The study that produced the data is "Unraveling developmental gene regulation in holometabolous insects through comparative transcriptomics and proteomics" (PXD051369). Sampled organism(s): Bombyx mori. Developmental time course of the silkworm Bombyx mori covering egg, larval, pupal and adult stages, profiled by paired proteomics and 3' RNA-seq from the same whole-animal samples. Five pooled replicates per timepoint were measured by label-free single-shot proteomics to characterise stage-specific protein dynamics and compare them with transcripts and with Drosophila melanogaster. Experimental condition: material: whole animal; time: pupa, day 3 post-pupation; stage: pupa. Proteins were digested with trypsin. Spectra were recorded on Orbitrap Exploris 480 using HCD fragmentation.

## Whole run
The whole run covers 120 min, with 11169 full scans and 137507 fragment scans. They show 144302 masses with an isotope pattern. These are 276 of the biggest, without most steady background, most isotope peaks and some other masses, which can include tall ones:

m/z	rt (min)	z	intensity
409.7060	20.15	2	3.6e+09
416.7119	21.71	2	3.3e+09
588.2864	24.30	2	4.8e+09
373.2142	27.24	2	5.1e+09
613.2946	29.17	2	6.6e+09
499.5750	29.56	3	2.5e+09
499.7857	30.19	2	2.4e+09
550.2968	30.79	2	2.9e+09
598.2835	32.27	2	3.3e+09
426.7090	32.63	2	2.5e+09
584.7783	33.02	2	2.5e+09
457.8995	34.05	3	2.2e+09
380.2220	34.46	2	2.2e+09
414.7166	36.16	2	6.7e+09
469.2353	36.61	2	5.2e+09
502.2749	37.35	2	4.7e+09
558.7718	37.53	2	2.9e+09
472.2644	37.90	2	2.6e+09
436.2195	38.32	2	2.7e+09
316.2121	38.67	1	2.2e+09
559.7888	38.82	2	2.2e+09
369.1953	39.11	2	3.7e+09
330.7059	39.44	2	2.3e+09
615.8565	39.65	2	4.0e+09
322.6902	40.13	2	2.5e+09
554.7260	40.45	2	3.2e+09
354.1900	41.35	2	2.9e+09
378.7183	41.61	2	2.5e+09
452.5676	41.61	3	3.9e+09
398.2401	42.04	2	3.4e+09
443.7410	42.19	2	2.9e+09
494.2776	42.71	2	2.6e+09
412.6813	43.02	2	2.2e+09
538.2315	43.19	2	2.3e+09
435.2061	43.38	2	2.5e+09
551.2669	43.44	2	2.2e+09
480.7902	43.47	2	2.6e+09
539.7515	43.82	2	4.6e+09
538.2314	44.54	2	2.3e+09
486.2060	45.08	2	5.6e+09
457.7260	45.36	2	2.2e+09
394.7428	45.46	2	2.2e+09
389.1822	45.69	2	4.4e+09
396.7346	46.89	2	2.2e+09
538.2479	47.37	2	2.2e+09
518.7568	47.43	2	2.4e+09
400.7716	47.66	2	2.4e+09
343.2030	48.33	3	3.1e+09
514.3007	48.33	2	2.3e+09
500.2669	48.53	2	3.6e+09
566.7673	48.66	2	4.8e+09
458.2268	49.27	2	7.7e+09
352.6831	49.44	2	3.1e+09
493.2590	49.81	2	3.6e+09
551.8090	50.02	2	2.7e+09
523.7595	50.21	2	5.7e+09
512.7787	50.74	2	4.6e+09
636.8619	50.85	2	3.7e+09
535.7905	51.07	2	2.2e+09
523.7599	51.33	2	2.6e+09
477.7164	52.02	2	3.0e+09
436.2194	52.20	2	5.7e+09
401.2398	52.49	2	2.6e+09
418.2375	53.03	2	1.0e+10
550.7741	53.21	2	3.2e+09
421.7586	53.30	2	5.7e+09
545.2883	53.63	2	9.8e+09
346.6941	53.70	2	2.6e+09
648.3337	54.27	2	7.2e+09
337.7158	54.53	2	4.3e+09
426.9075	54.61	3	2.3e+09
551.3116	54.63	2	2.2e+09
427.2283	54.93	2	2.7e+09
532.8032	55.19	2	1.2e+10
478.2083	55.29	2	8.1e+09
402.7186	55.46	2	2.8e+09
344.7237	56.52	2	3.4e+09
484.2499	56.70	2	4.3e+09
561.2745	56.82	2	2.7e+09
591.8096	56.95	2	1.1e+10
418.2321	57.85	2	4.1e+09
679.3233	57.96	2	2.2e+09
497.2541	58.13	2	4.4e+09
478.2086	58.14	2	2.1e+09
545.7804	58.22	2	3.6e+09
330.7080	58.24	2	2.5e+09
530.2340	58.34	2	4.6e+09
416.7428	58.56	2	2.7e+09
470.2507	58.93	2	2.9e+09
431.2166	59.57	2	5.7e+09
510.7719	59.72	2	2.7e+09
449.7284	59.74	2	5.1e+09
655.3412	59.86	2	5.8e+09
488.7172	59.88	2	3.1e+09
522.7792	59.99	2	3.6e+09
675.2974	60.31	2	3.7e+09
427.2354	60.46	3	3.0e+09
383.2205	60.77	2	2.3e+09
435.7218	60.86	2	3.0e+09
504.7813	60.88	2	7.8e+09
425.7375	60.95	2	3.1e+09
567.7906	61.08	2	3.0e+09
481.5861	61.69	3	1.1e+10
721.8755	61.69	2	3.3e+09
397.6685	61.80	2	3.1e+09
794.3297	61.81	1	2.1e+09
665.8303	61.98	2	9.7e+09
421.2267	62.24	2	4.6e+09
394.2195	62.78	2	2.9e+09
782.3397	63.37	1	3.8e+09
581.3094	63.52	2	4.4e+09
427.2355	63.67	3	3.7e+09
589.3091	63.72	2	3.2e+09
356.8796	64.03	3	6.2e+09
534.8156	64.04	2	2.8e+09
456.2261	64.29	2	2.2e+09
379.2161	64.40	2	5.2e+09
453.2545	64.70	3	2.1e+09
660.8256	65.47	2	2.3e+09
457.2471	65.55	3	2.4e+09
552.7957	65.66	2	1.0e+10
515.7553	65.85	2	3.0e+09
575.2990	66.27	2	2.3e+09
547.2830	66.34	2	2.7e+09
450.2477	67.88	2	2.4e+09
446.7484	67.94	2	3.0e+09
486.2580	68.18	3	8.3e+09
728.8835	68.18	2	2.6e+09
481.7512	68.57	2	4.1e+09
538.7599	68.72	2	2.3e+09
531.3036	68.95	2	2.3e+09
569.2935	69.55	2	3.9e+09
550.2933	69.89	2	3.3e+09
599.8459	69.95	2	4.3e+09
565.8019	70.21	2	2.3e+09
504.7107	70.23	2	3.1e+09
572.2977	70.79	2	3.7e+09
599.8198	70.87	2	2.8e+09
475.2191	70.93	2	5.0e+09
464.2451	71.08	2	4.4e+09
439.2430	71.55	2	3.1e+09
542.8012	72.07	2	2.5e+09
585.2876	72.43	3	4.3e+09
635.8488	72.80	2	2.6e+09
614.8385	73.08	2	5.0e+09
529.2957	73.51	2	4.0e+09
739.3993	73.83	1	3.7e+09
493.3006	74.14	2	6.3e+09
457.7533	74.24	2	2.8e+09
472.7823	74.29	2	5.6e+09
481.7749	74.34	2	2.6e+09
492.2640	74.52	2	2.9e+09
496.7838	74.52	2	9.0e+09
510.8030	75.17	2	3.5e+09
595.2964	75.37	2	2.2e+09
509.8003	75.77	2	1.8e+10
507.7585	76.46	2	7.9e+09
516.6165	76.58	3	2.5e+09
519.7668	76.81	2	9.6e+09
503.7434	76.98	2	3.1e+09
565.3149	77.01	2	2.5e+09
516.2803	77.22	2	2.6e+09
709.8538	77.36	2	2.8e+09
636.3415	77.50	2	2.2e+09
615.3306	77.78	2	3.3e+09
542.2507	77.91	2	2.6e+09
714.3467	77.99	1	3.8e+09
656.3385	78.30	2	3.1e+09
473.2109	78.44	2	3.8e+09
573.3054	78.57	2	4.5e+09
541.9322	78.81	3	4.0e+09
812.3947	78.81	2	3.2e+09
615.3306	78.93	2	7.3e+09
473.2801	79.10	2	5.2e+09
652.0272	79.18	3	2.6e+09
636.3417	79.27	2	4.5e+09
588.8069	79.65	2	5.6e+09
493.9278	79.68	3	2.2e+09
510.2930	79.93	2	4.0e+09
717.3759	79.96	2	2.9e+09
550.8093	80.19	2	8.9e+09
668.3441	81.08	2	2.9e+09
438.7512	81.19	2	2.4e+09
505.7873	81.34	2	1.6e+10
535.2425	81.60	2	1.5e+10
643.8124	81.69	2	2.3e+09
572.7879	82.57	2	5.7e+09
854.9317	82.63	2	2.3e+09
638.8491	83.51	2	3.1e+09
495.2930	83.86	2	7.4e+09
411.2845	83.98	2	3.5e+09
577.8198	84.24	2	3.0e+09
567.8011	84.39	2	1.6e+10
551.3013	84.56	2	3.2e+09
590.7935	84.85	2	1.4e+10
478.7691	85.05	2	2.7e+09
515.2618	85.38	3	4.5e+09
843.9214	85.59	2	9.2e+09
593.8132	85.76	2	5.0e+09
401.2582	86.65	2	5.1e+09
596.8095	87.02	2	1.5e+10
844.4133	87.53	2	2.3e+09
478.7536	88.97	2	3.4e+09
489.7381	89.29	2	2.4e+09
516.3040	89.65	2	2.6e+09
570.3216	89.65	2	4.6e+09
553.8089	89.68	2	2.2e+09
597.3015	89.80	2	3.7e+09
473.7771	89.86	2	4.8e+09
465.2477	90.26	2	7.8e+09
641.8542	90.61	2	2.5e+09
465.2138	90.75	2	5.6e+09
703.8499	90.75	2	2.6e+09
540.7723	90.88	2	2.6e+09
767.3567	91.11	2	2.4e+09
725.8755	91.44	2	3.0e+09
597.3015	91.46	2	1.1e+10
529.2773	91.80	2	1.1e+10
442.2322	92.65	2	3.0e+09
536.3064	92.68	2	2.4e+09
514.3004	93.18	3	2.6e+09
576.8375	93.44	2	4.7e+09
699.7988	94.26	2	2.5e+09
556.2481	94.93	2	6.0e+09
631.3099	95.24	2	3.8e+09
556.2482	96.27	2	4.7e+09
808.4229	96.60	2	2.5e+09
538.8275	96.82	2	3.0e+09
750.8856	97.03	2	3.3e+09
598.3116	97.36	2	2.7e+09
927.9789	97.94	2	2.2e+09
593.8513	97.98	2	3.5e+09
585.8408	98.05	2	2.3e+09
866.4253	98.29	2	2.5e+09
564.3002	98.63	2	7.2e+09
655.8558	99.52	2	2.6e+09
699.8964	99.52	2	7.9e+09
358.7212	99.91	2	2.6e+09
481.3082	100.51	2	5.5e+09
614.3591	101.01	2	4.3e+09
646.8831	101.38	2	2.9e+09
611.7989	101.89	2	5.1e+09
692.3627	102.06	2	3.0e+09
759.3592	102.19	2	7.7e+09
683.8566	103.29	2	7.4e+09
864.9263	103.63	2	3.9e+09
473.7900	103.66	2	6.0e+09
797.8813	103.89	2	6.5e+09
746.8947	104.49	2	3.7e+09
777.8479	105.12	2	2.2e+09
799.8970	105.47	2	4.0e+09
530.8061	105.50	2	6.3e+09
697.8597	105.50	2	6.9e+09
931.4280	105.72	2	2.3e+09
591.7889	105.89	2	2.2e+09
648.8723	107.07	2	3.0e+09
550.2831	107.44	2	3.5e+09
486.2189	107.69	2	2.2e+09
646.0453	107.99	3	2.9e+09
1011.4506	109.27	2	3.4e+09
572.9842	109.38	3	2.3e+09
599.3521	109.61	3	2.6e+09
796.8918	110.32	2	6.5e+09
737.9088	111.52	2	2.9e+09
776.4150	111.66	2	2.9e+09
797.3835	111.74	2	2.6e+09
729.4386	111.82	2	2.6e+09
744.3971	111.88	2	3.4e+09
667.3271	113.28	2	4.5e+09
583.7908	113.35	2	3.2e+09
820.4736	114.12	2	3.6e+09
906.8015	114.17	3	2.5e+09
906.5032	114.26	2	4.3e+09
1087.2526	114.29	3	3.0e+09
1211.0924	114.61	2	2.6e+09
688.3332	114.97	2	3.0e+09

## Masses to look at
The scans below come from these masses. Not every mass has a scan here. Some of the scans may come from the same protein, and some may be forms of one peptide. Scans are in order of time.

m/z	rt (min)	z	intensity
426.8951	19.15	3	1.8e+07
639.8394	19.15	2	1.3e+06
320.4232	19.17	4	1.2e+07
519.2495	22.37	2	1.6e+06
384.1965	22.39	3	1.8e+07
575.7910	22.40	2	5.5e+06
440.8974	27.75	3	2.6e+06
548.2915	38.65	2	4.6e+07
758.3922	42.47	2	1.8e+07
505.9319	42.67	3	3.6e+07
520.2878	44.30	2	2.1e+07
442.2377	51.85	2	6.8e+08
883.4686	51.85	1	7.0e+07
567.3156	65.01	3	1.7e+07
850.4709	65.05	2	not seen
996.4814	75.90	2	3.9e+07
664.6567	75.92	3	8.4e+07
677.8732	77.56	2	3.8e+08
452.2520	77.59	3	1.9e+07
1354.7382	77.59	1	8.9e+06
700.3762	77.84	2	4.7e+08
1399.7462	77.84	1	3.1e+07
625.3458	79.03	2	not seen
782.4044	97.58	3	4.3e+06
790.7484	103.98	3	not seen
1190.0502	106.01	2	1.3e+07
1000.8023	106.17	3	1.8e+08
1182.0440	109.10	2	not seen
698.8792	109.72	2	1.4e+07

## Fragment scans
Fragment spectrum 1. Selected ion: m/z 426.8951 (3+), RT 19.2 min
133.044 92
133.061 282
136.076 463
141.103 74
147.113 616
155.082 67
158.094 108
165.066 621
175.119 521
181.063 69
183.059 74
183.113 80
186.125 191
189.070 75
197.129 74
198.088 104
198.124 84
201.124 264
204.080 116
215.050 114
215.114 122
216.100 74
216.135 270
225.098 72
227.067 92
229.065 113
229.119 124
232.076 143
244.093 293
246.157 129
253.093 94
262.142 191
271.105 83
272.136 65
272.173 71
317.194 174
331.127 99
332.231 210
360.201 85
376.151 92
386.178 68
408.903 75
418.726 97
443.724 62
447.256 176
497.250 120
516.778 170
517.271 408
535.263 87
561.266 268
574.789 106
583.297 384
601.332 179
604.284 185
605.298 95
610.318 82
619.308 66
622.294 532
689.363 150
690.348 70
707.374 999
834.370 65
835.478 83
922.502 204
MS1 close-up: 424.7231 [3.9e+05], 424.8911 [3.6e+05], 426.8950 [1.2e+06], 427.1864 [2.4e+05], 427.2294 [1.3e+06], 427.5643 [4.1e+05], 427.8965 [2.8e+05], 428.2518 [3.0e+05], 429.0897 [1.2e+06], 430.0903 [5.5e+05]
Peptide: IDQSKPYDGKK (near certain)
Fragment annotation: 136.076 -> imm Y | 147.113 -> y1 | 201.124 -> a2 | 229.119 -> b2 | 331.127 -> internal DQS | 332.231 -> y3 | 376.151 -> internal PYD | 447.256 -> y4 | 516.778 -> y9-H2O++ | 517.271 -> y9-NH3++ | 561.266 -> internal PYDGK | 574.789 -> y10-NH3++ | 583.297 -> y10++ | 610.318 -> y5 | 689.363 -> y6-H2O | 690.348 -> y6-NH3 | 707.374 -> y6 | 835.478 -> y7 | 922.502 -> y8

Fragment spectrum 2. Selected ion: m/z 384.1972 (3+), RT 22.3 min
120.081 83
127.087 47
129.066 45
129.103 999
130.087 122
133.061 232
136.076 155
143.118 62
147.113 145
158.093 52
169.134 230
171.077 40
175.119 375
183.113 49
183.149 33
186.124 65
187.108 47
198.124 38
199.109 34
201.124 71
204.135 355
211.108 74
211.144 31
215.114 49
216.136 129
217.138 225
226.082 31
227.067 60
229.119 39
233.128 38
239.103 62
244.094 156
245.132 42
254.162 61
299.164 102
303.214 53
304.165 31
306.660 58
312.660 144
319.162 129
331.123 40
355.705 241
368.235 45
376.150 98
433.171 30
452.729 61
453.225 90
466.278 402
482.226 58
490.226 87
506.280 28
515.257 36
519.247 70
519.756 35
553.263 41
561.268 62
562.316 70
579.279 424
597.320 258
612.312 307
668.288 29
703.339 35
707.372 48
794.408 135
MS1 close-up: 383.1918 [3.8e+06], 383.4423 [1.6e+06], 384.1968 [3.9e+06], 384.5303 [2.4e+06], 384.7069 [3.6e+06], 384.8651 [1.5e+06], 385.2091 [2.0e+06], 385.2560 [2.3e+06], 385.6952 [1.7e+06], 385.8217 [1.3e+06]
Against scan 1, this peptide measures about 128.09 Da lighter. The peaks in common include scan 1's b2 and y1. Shifted by that mass: scan 1's y3 to 204.135 (y2 here), y4 to 319.162 (y3 here), y5 to 482.226 (y4 here), y6 to 579.279 (y5 here), y7 to 707.372 (y6 here).
Peptide: IDQSKPYDGK (near certain)
Fragment annotation: 129.103 -> y1-H2O | 130.087 -> y1-NH3 | 136.076 -> imm Y | 147.113 -> y1 | 186.124 -> y2-H2O | 187.108 -> y2-NH3 | 201.124 -> a2 | 204.135 -> y2 | 211.108 -> b2-H2O | 229.119 -> b2 | 319.162 -> y3 | 331.123 -> internal DQS | 376.150 -> internal PYD | 433.171 -> internal PYDG | 452.729 -> y8-H2O++ | 453.225 -> y8-NH3++ | 482.226 -> y4 | 519.247 -> y9++ | 561.268 -> y5-H2O | 579.279 -> y5 | 707.372 -> y6 | 794.408 -> y7

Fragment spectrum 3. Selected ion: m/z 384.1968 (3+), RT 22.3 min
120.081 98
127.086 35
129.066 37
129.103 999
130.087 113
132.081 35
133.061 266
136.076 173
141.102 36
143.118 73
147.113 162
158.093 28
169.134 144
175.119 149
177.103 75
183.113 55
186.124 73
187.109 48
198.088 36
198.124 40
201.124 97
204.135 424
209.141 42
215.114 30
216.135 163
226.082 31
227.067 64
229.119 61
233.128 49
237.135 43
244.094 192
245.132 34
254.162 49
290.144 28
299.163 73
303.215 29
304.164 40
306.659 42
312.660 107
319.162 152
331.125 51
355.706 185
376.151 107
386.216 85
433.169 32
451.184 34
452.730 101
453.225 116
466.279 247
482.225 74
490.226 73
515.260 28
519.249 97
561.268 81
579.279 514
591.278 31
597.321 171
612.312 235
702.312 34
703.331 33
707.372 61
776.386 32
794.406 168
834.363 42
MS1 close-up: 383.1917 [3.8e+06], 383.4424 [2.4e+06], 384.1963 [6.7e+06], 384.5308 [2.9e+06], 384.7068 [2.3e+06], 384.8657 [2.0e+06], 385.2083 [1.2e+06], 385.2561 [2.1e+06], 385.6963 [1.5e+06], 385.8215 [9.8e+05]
Same precursor as scan 2 and at about the same time. Shared peaks include that scan's y1, y2, y3, y4, y5, y6, y7 and y9++.
Peptide: IDQSKPYDGK (near certain)
Fragment annotation: 129.103 -> y1-H2O | 130.087 -> y1-NH3 | 136.076 -> imm Y | 147.113 -> y1 | 186.124 -> y2-H2O | 187.109 -> y2-NH3 | 201.124 -> a2 | 204.135 -> y2 | 229.119 -> b2 | 290.144 -> y5++ | 319.162 -> y3 | 331.125 -> internal DQS | 376.151 -> internal PYD | 452.730 -> y8-H2O++ | 453.225 -> y8-NH3++ | 482.225 -> y4 | 519.249 -> y9++ | 561.268 -> y5-H2O | 579.279 -> y5 | 707.372 -> y6 | 794.406 -> y7

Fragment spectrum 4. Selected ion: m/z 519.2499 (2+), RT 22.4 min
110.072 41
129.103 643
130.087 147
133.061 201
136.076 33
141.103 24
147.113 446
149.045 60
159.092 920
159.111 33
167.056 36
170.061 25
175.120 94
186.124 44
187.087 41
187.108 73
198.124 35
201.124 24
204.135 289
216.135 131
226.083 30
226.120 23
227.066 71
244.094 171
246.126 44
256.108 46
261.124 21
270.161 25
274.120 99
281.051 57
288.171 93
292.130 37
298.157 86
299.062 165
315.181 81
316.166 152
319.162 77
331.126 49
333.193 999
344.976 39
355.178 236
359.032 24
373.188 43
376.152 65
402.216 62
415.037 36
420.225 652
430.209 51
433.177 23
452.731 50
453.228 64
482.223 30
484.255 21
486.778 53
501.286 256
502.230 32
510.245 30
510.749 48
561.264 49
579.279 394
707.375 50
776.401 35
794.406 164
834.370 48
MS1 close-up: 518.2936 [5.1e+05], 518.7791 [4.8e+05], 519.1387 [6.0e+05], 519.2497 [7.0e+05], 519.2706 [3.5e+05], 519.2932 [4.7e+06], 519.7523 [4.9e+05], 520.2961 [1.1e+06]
Against scan 3, the neutral mass is about 113.08 Da lighter. The two peak together, so the shorter may have broken off the longer in the ion source. Recurring here: that scan's y1, y2, y3, y4, y5, y6 and y7.
Peptide: DQSKPYDGK (near certain)
Fragment annotation: 129.103 -> y1-H2O | 130.087 -> y1-NH3 | 136.076 -> imm Y | 147.113 -> y1 | 186.124 -> y2-H2O | 187.108 -> y2-NH3 | 204.135 -> y2 | 226.083 -> b2-H2O | 227.066 -> b2-NH3 | 244.094 -> b2 | 319.162 -> y3 | 331.126 -> b3 | 376.152 -> internal PYD | 452.731 -> y8-H2O++ | 453.228 -> y8-NH3++ | 482.223 -> y4 | 510.245 -> prec-H2O++ | 561.264 -> y5-H2O | 579.279 -> y5 | 707.375 -> y6 | 776.401 -> y7-H2O | 794.406 -> y7 | 834.370 -> b7

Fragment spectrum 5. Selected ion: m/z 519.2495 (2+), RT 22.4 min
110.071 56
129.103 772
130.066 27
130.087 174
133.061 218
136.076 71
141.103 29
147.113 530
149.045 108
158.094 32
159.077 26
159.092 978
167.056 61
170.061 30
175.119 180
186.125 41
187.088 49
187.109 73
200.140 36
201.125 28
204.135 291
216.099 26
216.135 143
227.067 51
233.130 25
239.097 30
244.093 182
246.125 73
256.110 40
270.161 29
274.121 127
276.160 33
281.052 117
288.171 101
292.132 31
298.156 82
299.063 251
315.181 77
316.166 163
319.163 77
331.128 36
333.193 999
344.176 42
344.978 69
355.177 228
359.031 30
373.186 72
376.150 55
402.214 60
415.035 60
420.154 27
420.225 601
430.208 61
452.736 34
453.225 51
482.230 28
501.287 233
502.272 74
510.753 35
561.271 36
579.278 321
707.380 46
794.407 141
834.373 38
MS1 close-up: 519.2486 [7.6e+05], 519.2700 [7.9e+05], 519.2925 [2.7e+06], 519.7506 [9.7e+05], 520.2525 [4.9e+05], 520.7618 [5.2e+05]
The same precursor as scan 4 and at about the same time. The peaks in common include scan 4's b7, y1, y2, y3, y4, y5, y6 and y7.
Peptide: DQSKPYDGK (near certain)
Fragment annotation: 129.103 -> y1-H2O | 130.087 -> y1-NH3 | 136.076 -> imm Y | 147.113 -> y1 | 186.125 -> y2-H2O | 187.109 -> y2-NH3 | 204.135 -> y2 | 216.099 -> a2 | 227.067 -> b2-NH3 | 244.093 -> b2 | 319.163 -> y3 | 331.128 -> b3 | 376.150 -> internal PYD | 452.736 -> y8-H2O++ | 453.225 -> y8-NH3++ | 482.230 -> y4 | 561.271 -> y5-H2O | 579.278 -> y5 | 707.380 -> y6 | 794.407 -> y7 | 834.373 -> b7

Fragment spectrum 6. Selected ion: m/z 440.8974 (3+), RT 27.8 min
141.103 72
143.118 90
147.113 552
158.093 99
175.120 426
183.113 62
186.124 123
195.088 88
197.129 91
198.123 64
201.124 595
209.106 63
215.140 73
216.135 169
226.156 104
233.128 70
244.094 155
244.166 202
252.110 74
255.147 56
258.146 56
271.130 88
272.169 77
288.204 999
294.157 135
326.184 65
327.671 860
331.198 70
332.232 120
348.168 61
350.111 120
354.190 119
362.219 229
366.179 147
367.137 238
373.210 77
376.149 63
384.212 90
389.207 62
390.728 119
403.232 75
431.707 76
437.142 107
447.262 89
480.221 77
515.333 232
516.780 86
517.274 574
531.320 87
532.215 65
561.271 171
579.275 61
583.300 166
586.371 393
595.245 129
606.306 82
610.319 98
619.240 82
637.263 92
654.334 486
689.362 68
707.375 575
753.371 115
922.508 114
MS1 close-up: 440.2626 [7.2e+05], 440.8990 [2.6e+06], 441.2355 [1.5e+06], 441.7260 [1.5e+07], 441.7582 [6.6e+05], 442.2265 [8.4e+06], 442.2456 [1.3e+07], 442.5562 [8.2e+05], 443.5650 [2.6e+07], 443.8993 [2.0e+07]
Compared with scan 1, this peptide measures about 42.01 Da heavier. Recurring here: that scan's y1, y3, y4, y5, y6, y8 and y10++. Shifted by that mass: that scan's b2 to 271.130.
Peptide: [Acetyl]-IDQSKPYDGKK (very likely)
Fragment annotation: 147.113 -> y1 | 271.130 -> b2 | 332.232 -> y3 | 354.190 -> y6++ | 447.262 -> y4 | 516.780 -> y9-H2O++ | 517.274 -> y9-NH3++ | 561.271 -> internal PYDGK | 579.275 -> b10-NH3++ | 583.300 -> y10++ | 610.319 -> y5 | 689.362 -> y6-H2O | 707.375 -> y6 | 922.508 -> y8

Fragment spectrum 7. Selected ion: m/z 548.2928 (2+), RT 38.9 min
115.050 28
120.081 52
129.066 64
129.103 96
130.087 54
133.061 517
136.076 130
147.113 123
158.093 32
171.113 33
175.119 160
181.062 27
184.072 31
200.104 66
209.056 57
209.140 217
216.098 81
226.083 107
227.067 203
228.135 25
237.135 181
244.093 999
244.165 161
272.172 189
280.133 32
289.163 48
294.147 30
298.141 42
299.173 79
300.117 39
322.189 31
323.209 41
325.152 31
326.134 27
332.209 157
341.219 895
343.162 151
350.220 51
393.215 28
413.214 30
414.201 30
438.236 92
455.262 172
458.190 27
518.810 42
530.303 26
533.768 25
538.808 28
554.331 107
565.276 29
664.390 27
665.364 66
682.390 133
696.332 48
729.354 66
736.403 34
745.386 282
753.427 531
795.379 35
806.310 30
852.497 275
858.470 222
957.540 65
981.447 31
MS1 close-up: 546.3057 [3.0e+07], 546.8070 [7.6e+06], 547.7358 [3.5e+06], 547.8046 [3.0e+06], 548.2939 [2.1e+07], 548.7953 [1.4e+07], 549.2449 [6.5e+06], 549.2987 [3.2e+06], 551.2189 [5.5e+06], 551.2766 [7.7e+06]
Peptide: DQVAQVNPPK (near certain)
Fragment annotation: 129.103 -> y1-H2O | 130.087 -> y1-NH3 | 147.113 -> y1 | 171.113 -> internal VA | 200.104 -> internal AQ | 216.098 -> a2 | 226.083 -> b2-H2O | 227.067 -> b2-NH3 | 228.135 -> internal QV | 244.093 -> b2 | 244.165 -> y2 | 299.173 -> internal QVA | 323.209 -> y3-H2O | 325.152 -> b3-H2O | 326.134 -> b3-NH3 | 341.219 -> y3 | 343.162 -> b3 | 413.214 -> internal AQVN | 414.201 -> b4 | 438.236 -> y4-NH3 | 455.262 -> y4 | 554.331 -> y5 | 665.364 -> y6-NH3 | 682.390 -> y6 | 736.403 -> y7-NH3 | 753.427 -> y7 | 852.497 -> y8

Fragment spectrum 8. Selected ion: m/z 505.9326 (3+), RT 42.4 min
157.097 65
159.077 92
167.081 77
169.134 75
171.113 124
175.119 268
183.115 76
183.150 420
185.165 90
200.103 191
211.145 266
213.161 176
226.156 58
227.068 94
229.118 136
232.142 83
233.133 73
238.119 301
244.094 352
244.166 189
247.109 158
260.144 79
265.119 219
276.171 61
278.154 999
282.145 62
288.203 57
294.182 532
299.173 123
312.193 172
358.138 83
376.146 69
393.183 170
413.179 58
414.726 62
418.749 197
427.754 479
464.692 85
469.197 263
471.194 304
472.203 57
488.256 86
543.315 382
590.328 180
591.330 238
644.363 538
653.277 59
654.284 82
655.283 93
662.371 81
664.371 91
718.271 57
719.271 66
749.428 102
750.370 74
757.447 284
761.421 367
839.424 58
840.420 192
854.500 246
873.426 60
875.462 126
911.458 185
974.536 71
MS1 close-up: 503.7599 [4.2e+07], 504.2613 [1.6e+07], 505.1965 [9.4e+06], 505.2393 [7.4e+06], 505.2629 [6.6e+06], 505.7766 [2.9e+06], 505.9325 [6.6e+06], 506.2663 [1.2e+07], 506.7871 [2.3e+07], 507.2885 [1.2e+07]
Relative to scan 7, the neutral mass is about 420.20 Da heavier. Recurring here: scan 7's b2. Shifted by that mass: scan 7's y2 to 664.371 (y5 here), y3 to 761.421 (y6 here), y4 to 875.462 (y7 here), y5 to 974.536 (y8 here).
Peptide: DQVAQVNPPKYEK (very likely)
Fragment annotation: 227.068 -> b2-NH3 | 244.094 -> b2 | 664.371 -> y5 | 761.421 -> y6 | 875.462 -> y7 | 974.536 -> y8
Probable co-eluting peptide: SAPLTPTTPK, 2+, precursor 506.79. Ions: 159.077 -> b2 | 244.166 -> y2 | 543.315 -> y5 | 644.363 -> y6 | 757.447 -> y7 | 854.500 -> y8

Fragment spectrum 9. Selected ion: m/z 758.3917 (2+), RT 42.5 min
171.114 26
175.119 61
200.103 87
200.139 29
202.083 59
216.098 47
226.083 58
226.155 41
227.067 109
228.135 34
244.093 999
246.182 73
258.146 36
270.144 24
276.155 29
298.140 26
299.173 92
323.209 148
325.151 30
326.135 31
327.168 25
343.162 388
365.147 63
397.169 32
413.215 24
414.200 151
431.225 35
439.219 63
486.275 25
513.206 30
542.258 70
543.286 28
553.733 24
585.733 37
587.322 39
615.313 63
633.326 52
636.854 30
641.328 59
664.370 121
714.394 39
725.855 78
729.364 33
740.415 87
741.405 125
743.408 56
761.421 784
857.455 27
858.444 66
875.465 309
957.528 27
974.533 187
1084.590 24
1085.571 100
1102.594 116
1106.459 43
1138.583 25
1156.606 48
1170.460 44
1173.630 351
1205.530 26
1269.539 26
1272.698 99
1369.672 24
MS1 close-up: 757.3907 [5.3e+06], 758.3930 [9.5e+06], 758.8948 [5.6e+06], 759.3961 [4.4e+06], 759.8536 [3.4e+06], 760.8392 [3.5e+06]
The same neutral mass as scan 8, in a different charge state and at about the same time. The peaks in common include scan 8's b2, y5, y6, y7 and y8.
Peptide: DQVAQVNPPKYEK (near certain)
Fragment annotation: 171.114 -> internal VA | 200.103 -> internal AQ | 200.139 -> internal QV-CO | 216.098 -> a2 | 226.083 -> b2-H2O | 226.155 -> internal PK | 227.067 -> b2-NH3 | 228.135 -> internal QV | 244.093 -> b2 | 258.146 -> y2-H2O | 276.155 -> y2 | 299.173 -> internal QVA | 323.209 -> internal PPK | 325.151 -> b3-H2O | 326.135 -> b3-NH3 | 343.162 -> b3 | 397.169 -> b4-NH3 | 413.215 -> internal AQVN | 414.200 -> b4 | 439.219 -> y3 | 486.275 -> internal PPKY | 542.258 -> b5 | 543.286 -> y9-NH3++ | 587.322 -> y10++ | 615.313 -> internal PPKYE | 636.854 -> y11++ | 641.328 -> b6 | 664.370 -> y5 | 743.408 -> y6-H2O | 761.421 -> y6 | 857.455 -> y7-H2O | 858.444 -> y7-NH3 | 875.465 -> y7 | 974.533 -> y8 | 1084.590 -> y9-H2O | 1085.571 -> y9-NH3 | 1102.594 -> y9 | 1156.606 -> y10-NH3 | 1173.630 -> y10 | 1272.698 -> y11 | 1369.672 -> b12

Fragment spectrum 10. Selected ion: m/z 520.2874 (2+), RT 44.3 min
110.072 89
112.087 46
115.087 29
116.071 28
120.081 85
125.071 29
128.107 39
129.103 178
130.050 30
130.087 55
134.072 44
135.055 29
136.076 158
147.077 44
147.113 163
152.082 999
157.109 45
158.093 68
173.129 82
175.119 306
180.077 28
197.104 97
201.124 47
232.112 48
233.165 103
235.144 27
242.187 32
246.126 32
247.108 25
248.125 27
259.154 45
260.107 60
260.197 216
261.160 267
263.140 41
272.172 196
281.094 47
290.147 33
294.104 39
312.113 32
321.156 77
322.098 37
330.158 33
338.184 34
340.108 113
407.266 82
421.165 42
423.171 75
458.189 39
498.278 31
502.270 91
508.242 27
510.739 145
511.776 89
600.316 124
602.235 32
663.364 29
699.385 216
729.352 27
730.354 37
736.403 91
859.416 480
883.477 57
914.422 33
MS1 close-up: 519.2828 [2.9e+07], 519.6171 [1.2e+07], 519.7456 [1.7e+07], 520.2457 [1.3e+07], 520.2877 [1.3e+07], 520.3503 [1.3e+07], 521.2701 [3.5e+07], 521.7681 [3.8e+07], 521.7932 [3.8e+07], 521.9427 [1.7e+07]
Peptide: RFPVYTTR (very likely)
Fragment annotation: 112.087 -> imm R-NH3 | 120.081 -> imm F | 136.076 -> imm Y | 157.109 -> y1-H2O | 158.093 -> y1-NH3 | 175.119 -> y1 | 511.776 -> prec-NH3++ | 663.364 -> b5 | 736.403 -> y6 | 883.477 -> y7

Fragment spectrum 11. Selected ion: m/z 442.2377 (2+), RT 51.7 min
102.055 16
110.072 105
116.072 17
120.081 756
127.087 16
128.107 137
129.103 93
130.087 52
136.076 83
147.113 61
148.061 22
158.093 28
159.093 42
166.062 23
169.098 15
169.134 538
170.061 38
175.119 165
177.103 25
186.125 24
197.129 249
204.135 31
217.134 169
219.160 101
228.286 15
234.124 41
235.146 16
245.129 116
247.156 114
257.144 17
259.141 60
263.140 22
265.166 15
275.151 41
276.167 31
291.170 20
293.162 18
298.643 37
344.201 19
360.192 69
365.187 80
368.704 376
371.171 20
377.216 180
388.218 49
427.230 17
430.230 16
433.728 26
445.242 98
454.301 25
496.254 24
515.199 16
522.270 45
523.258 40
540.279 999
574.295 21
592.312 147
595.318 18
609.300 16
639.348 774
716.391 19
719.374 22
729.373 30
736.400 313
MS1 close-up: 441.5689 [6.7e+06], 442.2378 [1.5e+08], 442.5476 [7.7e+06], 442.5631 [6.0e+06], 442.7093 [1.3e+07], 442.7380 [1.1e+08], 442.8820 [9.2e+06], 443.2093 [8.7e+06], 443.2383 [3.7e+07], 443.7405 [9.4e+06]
Peptide: FPVYTTR (near certain)
Fragment annotation: 120.081 -> imm F | 136.076 -> imm Y | 158.093 -> y1-NH3 | 169.134 -> internal PV-CO | 175.119 -> y1 | 197.129 -> internal PV | 217.134 -> a2 | 235.146 -> internal VY-CO | 245.129 -> b2 | 259.141 -> y2-NH3 | 263.140 -> internal VY | 276.167 -> y2 | 344.201 -> b3 | 360.192 -> y3-NH3 | 368.704 -> y6++ | 377.216 -> y3 | 433.728 -> prec-NH3++ | 522.270 -> y4-H2O | 523.258 -> y4-NH3 | 540.279 -> y4 | 639.348 -> y5 | 719.374 -> y6-NH3 | 736.400 -> y6

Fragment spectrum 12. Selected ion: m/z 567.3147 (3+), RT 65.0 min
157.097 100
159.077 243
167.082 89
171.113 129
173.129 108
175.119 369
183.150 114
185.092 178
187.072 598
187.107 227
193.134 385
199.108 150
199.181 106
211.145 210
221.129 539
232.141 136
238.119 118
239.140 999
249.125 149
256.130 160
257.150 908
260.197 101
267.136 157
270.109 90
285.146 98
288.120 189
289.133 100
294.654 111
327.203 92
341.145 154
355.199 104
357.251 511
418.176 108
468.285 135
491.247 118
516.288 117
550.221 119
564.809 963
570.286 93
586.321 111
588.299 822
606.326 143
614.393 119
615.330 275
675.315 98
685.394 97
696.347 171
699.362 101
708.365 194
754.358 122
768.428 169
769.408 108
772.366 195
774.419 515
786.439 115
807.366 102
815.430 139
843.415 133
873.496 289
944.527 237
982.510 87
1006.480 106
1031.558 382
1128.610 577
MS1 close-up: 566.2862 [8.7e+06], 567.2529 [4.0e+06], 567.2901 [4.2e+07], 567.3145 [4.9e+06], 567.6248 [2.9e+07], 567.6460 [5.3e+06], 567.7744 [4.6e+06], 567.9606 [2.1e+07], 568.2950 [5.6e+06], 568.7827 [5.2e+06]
Peptide: ATKGDLVTVNLPGGETK (very likely)
Fragment annotation: 294.654 -> y6++ | 491.247 -> y5 | 570.286 -> y6-H2O | 586.321 -> b6 | 588.299 -> y6 | 685.394 -> b7 | 768.428 -> b8-H2O | 769.408 -> b8-NH3 | 786.439 -> b8 | 815.430 -> y8

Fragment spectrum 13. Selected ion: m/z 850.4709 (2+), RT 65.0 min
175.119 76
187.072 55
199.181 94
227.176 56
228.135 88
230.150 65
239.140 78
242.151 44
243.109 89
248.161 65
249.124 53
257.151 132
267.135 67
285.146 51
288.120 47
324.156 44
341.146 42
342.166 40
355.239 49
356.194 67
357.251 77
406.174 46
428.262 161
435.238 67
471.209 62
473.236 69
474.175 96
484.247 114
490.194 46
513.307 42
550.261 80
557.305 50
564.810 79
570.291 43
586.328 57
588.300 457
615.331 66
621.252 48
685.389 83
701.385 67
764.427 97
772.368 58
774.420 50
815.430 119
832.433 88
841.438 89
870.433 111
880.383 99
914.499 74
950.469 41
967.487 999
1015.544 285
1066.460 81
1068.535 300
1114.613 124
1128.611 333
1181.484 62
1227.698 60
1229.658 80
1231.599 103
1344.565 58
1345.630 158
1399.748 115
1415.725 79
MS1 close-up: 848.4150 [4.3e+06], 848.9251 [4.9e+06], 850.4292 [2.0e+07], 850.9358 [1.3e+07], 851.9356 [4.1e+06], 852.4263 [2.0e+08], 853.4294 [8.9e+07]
The same neutral mass as scan 12, at another charge and at about the same time. Shared peaks include scan 12's b7, y6 and y8.
Peptide: ATKGDLVTVNLPGGETK (very likely)
Fragment annotation: 230.150 -> y2-H2O | 248.161 -> y2 | 288.120 -> internal GET | 341.146 -> internal PGGE | 473.236 -> b5 | 570.291 -> y6-H2O | 588.300 -> y6 | 685.389 -> b7 | 701.385 -> y7 | 764.427 -> y15++ | 815.430 -> y8 | 914.499 -> y9 | 1015.544 -> y10 | 1114.613 -> y11 | 1227.698 -> y12 | 1399.748 -> y14

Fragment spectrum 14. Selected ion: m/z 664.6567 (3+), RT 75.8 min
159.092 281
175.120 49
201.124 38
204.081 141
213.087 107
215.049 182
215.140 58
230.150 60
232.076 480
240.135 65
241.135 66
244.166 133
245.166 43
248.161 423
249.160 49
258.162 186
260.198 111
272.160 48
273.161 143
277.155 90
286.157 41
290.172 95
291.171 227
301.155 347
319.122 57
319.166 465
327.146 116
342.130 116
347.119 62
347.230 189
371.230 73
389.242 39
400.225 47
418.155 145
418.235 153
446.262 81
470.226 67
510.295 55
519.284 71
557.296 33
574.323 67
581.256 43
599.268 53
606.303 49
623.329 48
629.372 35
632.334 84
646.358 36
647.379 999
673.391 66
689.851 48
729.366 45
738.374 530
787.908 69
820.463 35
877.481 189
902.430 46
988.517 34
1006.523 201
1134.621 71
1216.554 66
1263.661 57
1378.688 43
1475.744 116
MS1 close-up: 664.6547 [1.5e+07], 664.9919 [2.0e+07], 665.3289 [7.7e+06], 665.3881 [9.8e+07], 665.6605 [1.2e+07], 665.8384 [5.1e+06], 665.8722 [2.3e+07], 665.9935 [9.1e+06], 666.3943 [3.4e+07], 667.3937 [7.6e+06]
Peptide: AC[Carbamidomethyl]WVPDEKEGFVQGEIK (near certain)
Fragment annotation: 159.092 -> imm W | 204.081 -> a2 | 232.076 -> b2 | 260.198 -> y2 | 342.130 -> internal PDE | 371.230 -> y3-H2O | 389.242 -> y3 | 418.155 -> b3 | 446.262 -> y4 | 470.226 -> internal PDEK | 557.296 -> y5-NH3 | 574.323 -> y5 | 599.268 -> internal PDEKE | 623.329 -> y11-H2O++ | 632.334 -> y11++ | 673.391 -> y6 | 689.851 -> y12++ | 729.366 -> y13-H2O++ | 738.374 -> y13++ | 787.908 -> y14++ | 820.463 -> y7 | 877.481 -> y8 | 988.517 -> y9-H2O | 1006.523 -> y9 | 1134.621 -> y10 | 1263.661 -> y11 | 1378.688 -> y12 | 1475.744 -> y13

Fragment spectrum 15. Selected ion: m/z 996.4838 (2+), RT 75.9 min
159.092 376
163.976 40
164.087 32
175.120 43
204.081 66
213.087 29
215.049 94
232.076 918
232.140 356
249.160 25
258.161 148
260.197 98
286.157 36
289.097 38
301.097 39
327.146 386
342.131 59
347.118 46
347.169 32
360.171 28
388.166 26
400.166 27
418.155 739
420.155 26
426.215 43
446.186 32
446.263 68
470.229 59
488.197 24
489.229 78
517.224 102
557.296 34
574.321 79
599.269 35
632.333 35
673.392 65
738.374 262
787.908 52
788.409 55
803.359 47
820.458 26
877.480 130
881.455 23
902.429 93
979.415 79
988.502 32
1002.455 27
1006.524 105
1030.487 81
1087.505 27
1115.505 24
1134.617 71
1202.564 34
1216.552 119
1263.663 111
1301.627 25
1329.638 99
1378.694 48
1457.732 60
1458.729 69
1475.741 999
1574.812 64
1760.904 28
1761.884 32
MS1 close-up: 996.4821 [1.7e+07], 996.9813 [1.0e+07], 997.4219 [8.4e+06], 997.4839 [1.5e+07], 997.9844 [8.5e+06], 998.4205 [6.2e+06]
The same neutral mass as scan 14, in a different charge state and at about the same time. Recurring here: scan 14's y9, y10, y11, y11++, y12, y13, y13++ and y14++.
Peptide: AC[Carbamidomethyl]WVPDEKEGFVQGEIK (near certain)
Fragment annotation: 159.092 -> imm W | 204.081 -> a2 | 213.087 -> internal PD | 232.076 -> b2 | 258.161 -> internal WV-CO | 260.197 -> y2 | 286.157 -> internal WV | 342.131 -> internal PDE | 347.118 -> internal C[Carbamidomethyl]W | 418.155 -> b3 | 446.186 -> internal C[Carbamidomethyl]WV | 446.263 -> y4 | 470.229 -> internal PDEK | 489.229 -> a4 | 517.224 -> b4 | 557.296 -> y5-NH3 | 574.321 -> y5 | 599.269 -> internal PDEKE | 632.333 -> y11++ | 673.392 -> y6 | 738.374 -> y13++ | 787.908 -> y14++ | 788.409 -> y14++ isotope | 820.458 -> y7 | 877.480 -> y8 | 1006.524 -> y9 | 1134.617 -> y10 | 1263.663 -> y11 | 1378.694 -> y12 | 1457.732 -> y13-H2O | 1458.729 -> y13-H2O isotope | 1475.741 -> y13 | 1574.812 -> y14 | 1760.904 -> y15

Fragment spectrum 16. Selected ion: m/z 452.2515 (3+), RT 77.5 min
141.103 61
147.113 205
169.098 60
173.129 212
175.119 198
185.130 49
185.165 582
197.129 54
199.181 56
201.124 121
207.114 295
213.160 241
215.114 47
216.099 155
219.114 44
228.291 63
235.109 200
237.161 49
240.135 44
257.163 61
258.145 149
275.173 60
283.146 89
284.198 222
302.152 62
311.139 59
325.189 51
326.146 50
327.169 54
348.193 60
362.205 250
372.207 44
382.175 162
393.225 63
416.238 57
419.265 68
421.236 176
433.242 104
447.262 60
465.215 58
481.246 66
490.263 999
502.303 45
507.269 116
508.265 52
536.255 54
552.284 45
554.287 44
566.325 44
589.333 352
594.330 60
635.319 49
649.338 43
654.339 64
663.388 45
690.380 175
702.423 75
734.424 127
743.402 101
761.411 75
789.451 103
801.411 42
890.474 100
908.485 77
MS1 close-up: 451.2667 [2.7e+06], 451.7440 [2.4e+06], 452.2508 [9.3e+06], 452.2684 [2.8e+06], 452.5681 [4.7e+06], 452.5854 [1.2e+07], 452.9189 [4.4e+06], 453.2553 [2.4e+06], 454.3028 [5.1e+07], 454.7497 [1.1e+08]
Peptide: VIAYFATVGASQK (near certain)
Fragment annotation: 147.113 -> y1 | 173.129 -> internal TV-CO | 185.130 -> internal IA | 185.165 -> a2 | 201.124 -> internal TV | 207.114 -> internal AY-CO | 213.160 -> b2 | 216.099 -> internal SQ | 219.114 -> internal FA | 235.109 -> internal AY | 257.163 -> y2-H2O | 258.145 -> y2-NH3 | 275.173 -> y2 | 283.146 -> internal YF-CO | 284.198 -> b3 | 311.139 -> internal YF | 348.193 -> internal IAY | 362.205 -> y3 | 372.207 -> y8-H2O++ | 382.175 -> internal AYF | 419.265 -> a4 | 433.242 -> y4 | 447.262 -> b4 | 490.263 -> y5 | 589.333 -> y6 | 594.330 -> b5 | 690.380 -> y7 | 743.402 -> y8-H2O | 761.411 -> y8 | 890.474 -> y9-H2O | 908.485 -> y9

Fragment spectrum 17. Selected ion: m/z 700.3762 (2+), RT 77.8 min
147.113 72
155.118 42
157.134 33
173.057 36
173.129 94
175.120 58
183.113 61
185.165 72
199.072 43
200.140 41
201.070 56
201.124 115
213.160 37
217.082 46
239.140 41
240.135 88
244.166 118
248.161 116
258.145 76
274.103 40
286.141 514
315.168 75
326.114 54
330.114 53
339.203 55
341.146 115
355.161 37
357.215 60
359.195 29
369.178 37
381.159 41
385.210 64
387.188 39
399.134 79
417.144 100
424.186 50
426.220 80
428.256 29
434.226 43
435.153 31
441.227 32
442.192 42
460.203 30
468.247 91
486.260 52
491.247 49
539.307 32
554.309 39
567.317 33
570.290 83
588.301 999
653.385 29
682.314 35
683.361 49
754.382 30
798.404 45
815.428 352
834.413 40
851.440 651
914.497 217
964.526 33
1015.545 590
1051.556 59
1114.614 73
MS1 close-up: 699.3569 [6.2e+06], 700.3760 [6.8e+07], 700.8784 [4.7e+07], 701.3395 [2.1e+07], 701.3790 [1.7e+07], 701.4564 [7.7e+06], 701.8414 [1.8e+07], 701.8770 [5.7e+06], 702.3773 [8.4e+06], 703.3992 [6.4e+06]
Against scan 12, this peptide measures about 300.18 Da lighter. The peaks in common include scan 12's y5, y6 and y8. Moved by the same mass: scan 12's b6 to 286.141 (b3 here), b7 to 385.210 (b4 here), b8 to 486.260 (b5 here).
Peptide: GDLVTVNLPGGETK (near certain)
Fragment annotation: 147.113 -> y1 | 173.057 -> b2 | 173.129 -> internal VT-CO | 183.113 -> internal VT-H2O | 185.165 -> internal LV-CO | 201.124 -> internal VT | 213.160 -> internal LV | 248.161 -> y2 | 258.145 -> a3 | 286.141 -> b3 | 315.168 -> internal TVN | 341.146 -> internal PGGE | 357.215 -> a4 | 359.195 -> y3-H2O | 385.210 -> b4 | 434.226 -> y4 | 442.192 -> internal PGGET | 468.247 -> b5-H2O | 486.260 -> b5 | 491.247 -> y5 | 567.317 -> b6-H2O | 570.290 -> y6-H2O | 588.301 -> y6 | 798.404 -> y8-NH3 | 815.428 -> y8 | 914.497 -> y9 | 1015.545 -> y10 | 1114.614 -> y11

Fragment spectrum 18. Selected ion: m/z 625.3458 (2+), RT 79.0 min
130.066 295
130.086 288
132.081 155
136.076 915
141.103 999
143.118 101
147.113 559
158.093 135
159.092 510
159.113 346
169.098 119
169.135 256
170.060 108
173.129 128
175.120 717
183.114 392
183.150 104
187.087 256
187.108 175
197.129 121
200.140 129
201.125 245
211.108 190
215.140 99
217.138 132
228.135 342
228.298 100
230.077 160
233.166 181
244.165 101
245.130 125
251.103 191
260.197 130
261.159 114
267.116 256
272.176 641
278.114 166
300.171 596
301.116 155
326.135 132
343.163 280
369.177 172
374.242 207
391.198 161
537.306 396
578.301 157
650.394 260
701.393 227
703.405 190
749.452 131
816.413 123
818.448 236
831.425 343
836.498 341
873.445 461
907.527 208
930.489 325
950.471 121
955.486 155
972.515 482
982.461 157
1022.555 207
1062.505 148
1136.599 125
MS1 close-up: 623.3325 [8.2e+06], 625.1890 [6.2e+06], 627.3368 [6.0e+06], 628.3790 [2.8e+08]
Peptide: LNDASVLYNLK (near certain)
Fragment annotation: 130.086 -> y1-NH3 | 136.076 -> imm Y | 147.113 -> y1 | 200.140 -> a2 | 211.108 -> b2-NH3 | 228.135 -> b2 | 260.197 -> y2 | 301.116 -> internal NDA | 326.135 -> b3-NH3 | 343.163 -> b3 | 374.242 -> y3 | 391.198 -> internal LYN | 537.306 -> y4 | 650.394 -> y5 | 749.452 -> y6 | 836.498 -> y7 | 907.527 -> y8 | 1022.555 -> y9 | 1136.599 -> y10

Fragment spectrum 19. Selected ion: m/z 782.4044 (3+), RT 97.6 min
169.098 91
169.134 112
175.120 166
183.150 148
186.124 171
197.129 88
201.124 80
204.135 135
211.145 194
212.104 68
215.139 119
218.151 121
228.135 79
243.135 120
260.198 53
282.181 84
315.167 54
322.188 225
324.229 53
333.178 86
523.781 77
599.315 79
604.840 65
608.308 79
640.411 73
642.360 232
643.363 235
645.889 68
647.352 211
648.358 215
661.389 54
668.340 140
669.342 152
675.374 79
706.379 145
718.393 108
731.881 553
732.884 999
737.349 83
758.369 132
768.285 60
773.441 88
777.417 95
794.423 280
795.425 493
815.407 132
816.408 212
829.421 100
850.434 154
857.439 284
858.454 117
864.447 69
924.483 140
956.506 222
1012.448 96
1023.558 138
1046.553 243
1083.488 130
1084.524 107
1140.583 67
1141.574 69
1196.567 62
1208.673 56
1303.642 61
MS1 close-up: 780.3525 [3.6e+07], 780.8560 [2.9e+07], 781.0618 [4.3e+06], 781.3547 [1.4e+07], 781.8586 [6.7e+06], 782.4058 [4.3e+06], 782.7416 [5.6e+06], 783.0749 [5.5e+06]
Peptide: KGSLEDQVVQTNPVLEAFGN[Deamidated]AK (near certain)
Fragment annotation: 169.098 -> b2-NH3 | 186.124 -> b2 | 201.124 -> y2-NH3 | 218.151 -> y2 | 315.167 -> y3-H2O | 333.178 -> y3 | 523.781 -> y10++ | 608.308 -> y6 | 737.349 -> y7 | 758.369 -> b7 | 794.423 -> y15++ | 850.434 -> y8 | 857.439 -> b8 | 858.454 -> y16++ | 956.506 -> b9 | 1046.553 -> y10

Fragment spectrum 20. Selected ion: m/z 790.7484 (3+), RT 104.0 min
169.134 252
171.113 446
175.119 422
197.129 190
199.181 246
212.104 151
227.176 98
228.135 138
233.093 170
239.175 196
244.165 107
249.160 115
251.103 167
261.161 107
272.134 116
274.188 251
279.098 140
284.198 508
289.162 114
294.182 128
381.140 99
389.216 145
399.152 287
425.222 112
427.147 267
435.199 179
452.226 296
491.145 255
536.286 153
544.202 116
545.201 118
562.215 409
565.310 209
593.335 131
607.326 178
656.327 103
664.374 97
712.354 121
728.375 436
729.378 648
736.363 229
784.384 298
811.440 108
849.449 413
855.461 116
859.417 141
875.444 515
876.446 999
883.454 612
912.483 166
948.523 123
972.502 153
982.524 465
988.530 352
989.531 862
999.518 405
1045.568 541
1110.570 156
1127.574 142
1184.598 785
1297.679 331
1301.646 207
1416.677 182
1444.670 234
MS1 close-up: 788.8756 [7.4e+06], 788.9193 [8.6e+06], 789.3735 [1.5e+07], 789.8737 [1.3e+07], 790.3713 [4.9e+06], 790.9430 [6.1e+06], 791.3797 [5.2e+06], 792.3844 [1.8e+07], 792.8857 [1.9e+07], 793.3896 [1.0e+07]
Peptide: [Delta:H(2)C(2)]-KGSLEDQVVQTNPVLEAFGNAK (toss-up)
Fragment annotation: 389.216 -> y4 | 425.222 -> y8++ | 536.286 -> y5 | 607.326 -> y6 | 656.327 -> b6 | 736.363 -> y7 | 784.384 -> b7 | 849.449 -> y8 | 855.461 -> a8 | 883.454 -> b8 | 948.523 -> y9 | 982.524 -> b9 | 1045.568 -> y10 | 1110.570 -> b10

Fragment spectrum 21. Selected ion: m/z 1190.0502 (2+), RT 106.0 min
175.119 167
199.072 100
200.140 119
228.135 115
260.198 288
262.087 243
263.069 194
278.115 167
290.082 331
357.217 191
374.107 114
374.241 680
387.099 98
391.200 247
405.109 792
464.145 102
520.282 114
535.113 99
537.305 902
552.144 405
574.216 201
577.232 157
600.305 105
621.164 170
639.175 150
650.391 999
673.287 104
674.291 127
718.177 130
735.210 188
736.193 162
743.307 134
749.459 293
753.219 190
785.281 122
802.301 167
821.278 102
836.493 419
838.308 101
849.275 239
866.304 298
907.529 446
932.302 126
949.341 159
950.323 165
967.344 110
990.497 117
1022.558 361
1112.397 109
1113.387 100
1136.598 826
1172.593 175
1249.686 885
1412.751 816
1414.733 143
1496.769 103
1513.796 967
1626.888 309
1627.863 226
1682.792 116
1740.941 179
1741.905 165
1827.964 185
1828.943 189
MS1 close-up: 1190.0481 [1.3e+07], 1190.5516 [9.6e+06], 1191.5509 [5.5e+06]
Relative to scan 18, the neutral mass is about 1129.41 Da heavier. The peaks in common include that scan's y3, y4, y5, y6, y7, y8, y9 and y10.
Peptide: C[Carbamidomethyl]EDM[Oxidation]SNLTYLNDASVLYNLK (near certain)
Fragment annotation: 200.140 -> internal NL-CO | 228.135 -> internal NL | 260.198 -> y2 | 262.087 -> a2 | 263.069 -> internal DM[Oxidation] | 278.115 -> internal YN | 290.082 -> b2 | 357.217 -> y3-NH3 | 374.241 -> y3 | 387.099 -> b3-H2O | 391.200 -> internal YLN | 405.109 -> b3 | 464.145 -> internal DM[Oxidation]SN | 520.282 -> y4-NH3 | 537.305 -> y4 | 552.144 -> b4 | 621.164 -> b5-H2O | 639.175 -> b5 | 650.391 -> y5 | 735.210 -> b6-H2O | 736.193 -> b6-NH3 | 749.459 -> y6 | 753.219 -> b6 | 802.301 -> b7-CH4SO | 836.493 -> y7 | 838.308 -> a7 | 849.275 -> b7-NH3 | 866.304 -> b7 | 907.529 -> y8 | 949.341 -> b8-H2O | 950.323 -> b8-NH3 | 967.344 -> b8 | 1022.558 -> y9 | 1112.397 -> b9-H2O | 1113.387 -> b9-NH3 | 1136.598 -> y10 | 1249.686 -> y11 | 1412.751 -> y12 | 1496.769 -> y13-NH3 | 1513.796 -> y13 | 1626.888 -> y14 | 1827.964 -> y16

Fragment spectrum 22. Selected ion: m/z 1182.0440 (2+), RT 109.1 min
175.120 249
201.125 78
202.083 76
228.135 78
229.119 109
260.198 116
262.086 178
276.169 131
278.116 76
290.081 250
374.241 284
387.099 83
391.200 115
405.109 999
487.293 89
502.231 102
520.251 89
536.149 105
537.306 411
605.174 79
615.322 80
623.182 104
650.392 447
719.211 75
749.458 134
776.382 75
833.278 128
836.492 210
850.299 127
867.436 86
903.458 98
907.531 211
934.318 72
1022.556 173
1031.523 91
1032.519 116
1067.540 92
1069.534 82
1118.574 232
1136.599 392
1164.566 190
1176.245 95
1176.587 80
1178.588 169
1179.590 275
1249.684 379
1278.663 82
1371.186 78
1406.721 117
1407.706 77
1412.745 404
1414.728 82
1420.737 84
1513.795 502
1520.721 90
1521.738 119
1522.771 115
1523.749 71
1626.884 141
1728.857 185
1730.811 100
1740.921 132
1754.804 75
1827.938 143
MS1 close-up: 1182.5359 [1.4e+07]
Compared with scan 21, the neutral mass is about 16.01 Da lighter. Recurring here: that scan's y7, y8, y9, y10, y11, y12, y13 and y14.
Peptide: C[Carbamidomethyl]EDMSNLTYLNDASVLYNLK (very likely)
Fragment annotation: 202.083 -> internal SN | 228.135 -> internal NL | 260.198 -> y2 | 262.086 -> a2 | 278.116 -> internal YN | 290.081 -> b2 | 374.241 -> y3 | 387.099 -> b3-H2O | 391.200 -> internal YLN | 405.109 -> b3 | 536.149 -> b4 | 537.306 -> y4 | 605.174 -> b5-H2O | 623.182 -> b5 | 650.392 -> y5 | 719.211 -> b6-H2O | 749.458 -> y6 | 833.278 -> b7-NH3 | 836.492 -> y7 | 907.531 -> y8 | 1022.556 -> y9 | 1136.599 -> y10 | 1249.684 -> y11 | 1412.745 -> y12 | 1513.795 -> y13 | 1626.884 -> y14 | 1740.921 -> y15

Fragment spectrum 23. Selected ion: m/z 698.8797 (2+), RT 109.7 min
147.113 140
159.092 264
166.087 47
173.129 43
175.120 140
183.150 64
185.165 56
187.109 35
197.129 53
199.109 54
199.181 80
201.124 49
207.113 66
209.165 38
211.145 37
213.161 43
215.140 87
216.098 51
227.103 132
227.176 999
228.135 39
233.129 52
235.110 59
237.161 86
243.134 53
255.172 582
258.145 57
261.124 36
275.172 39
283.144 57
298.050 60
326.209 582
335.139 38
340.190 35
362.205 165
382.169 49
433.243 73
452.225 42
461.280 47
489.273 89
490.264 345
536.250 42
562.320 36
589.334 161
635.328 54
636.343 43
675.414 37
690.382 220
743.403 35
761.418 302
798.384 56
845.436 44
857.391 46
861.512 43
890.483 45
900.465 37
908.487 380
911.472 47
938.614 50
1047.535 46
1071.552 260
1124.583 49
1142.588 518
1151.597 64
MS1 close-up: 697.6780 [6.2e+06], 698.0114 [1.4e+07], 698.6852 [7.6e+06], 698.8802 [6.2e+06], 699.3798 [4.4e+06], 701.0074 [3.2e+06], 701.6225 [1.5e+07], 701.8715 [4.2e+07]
Compared with scan 16, the neutral mass is about 42.01 Da heavier. Recurring here: that scan's y2, y3, y4, y5, y6, y7, y8 and y9. Moved by the same mass: that scan's b2 to 255.172, b3 to 326.209, b4 to 489.273, b5 to 636.343.
Peptide: [Acetyl]-VIAYFATVGASQK (likely)
Fragment annotation: 147.113 -> y1 | 173.129 -> internal TV-CO | 201.124 -> internal TV | 207.113 -> internal AY-CO | 216.098 -> internal SQ | 227.176 -> a2 | 228.135 -> internal VGA | 235.110 -> internal AY | 237.161 -> b2-H2O | 255.172 -> b2 | 258.145 -> y2-NH3 | 275.172 -> y2 | 326.209 -> b3 | 362.205 -> y3 | 433.243 -> y4 | 461.280 -> a4 | 489.273 -> b4 | 490.264 -> y5 | 589.334 -> y6 | 636.343 -> b5 | 690.382 -> y7 | 743.403 -> y8-H2O | 761.418 -> y8 | 890.483 -> y9-H2O | 908.487 -> y9 | 1071.552 -> y10 | 1124.583 -> y11-H2O | 1142.588 -> y11

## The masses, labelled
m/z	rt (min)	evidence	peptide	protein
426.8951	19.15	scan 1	IDQSKPYDGKK	Myosin heavy chain, muscle (A0A8R2LWM4)
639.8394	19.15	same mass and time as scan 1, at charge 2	IDQSKPYDGKK	Myosin heavy chain, muscle (A0A8R2LWM4)
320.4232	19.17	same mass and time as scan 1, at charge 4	IDQSKPYDGKK	Myosin heavy chain, muscle (A0A8R2LWM4)
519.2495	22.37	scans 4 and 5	DQSKPYDGK	Myosin heavy chain, muscle (A0A8R2LWM4)
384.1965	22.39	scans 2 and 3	IDQSKPYDGK	Myosin heavy chain, muscle (A0A8R2LWM4)
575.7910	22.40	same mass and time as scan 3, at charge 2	IDQSKPYDGK	Myosin heavy chain, muscle (A0A8R2LWM4)
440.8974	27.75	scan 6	[Acetyl]-IDQSKPYDGKK	Myosin heavy chain, muscle (A0A8R2LWM4)
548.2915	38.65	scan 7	DQVAQVNPPK	Myosin heavy chain, muscle (A0A8R2LWM4)
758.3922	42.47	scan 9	DQVAQVNPPKYEK	Myosin heavy chain, muscle (A0A8R2LWM4)
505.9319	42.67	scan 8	DQVAQVNPPKYEK	Myosin heavy chain, muscle (A0A8R2LWM4)
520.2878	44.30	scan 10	RFPVYTTR	Myosin heavy chain, muscle (A0A8R2LWM4)
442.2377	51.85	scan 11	FPVYTTR	Myosin heavy chain, muscle (A0A8R2LWM4)
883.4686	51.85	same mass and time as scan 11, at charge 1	FPVYTTR	Myosin heavy chain, muscle (A0A8R2LWM4)
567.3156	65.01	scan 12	ATKGDLVTVNLPGGETK	Myosin heavy chain, muscle (A0A8R2LWM4)
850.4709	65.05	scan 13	ATKGDLVTVNLPGGETK	Myosin heavy chain, muscle (A0A8R2LWM4)
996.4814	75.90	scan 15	AC[Carbamidomethyl]WVPDEKEGFVQGEIK	Myosin heavy chain, muscle (A0A8R2LWM4)
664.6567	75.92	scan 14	AC[Carbamidomethyl]WVPDEKEGFVQGEIK	Myosin heavy chain, muscle (A0A8R2LWM4)
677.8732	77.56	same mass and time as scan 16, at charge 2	VIAYFATVGASQK	Myosin heavy chain, muscle (A0A8R2LWM4)
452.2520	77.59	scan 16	VIAYFATVGASQK	Myosin heavy chain, muscle (A0A8R2LWM4)
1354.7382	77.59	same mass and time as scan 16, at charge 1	VIAYFATVGASQK	Myosin heavy chain, muscle (A0A8R2LWM4)
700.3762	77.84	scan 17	GDLVTVNLPGGETK	Myosin heavy chain, muscle (A0A8R2LWM4)
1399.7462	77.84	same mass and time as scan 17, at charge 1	GDLVTVNLPGGETK	Myosin heavy chain, muscle (A0A8R2LWM4)
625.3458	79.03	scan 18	LNDASVLYNLK	Myosin heavy chain, muscle (A0A8R2LWM4)
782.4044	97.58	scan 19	KGSLEDQVVQTNPVLEAFGN[Deamidated]AK	Myosin heavy chain, muscle (A0A8R2LWM4)
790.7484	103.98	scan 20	[Delta:H(2)C(2)]-KGSLEDQVVQTNPVLEAFGNAK (only a guess)	Myosin heavy chain, muscle (A0A8R2LWM4), if the peptide is right
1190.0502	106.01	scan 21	C[Carbamidomethyl]EDM[Oxidation]SNLTYLNDASVLYNLK	Myosin heavy chain, muscle (A0A8R2LWM4)
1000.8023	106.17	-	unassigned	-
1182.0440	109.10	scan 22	C[Carbamidomethyl]EDMSNLTYLNDASVLYNLK	Myosin heavy chain, muscle (A0A8R2LWM4)
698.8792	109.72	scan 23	[Acetyl]-VIAYFATVGASQK (uncertain)	Myosin heavy chain, muscle (A0A8R2LWM4), if the peptide is right

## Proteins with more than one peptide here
- Scans 1, 2, 3, 4, 5, 6, 7, 8, 9, 10, 11, 12, 13, 14, 15, 16, 17, 18, 19, 21 and 22: 14 peptides of Myosin heavy chain, muscle (A0A8R2LWM4). These scans cover residues 27-71, 76-108, 132-139, 193-205 and 213-234 of its 1965 residues. Scans 20 and 23 may belong here too.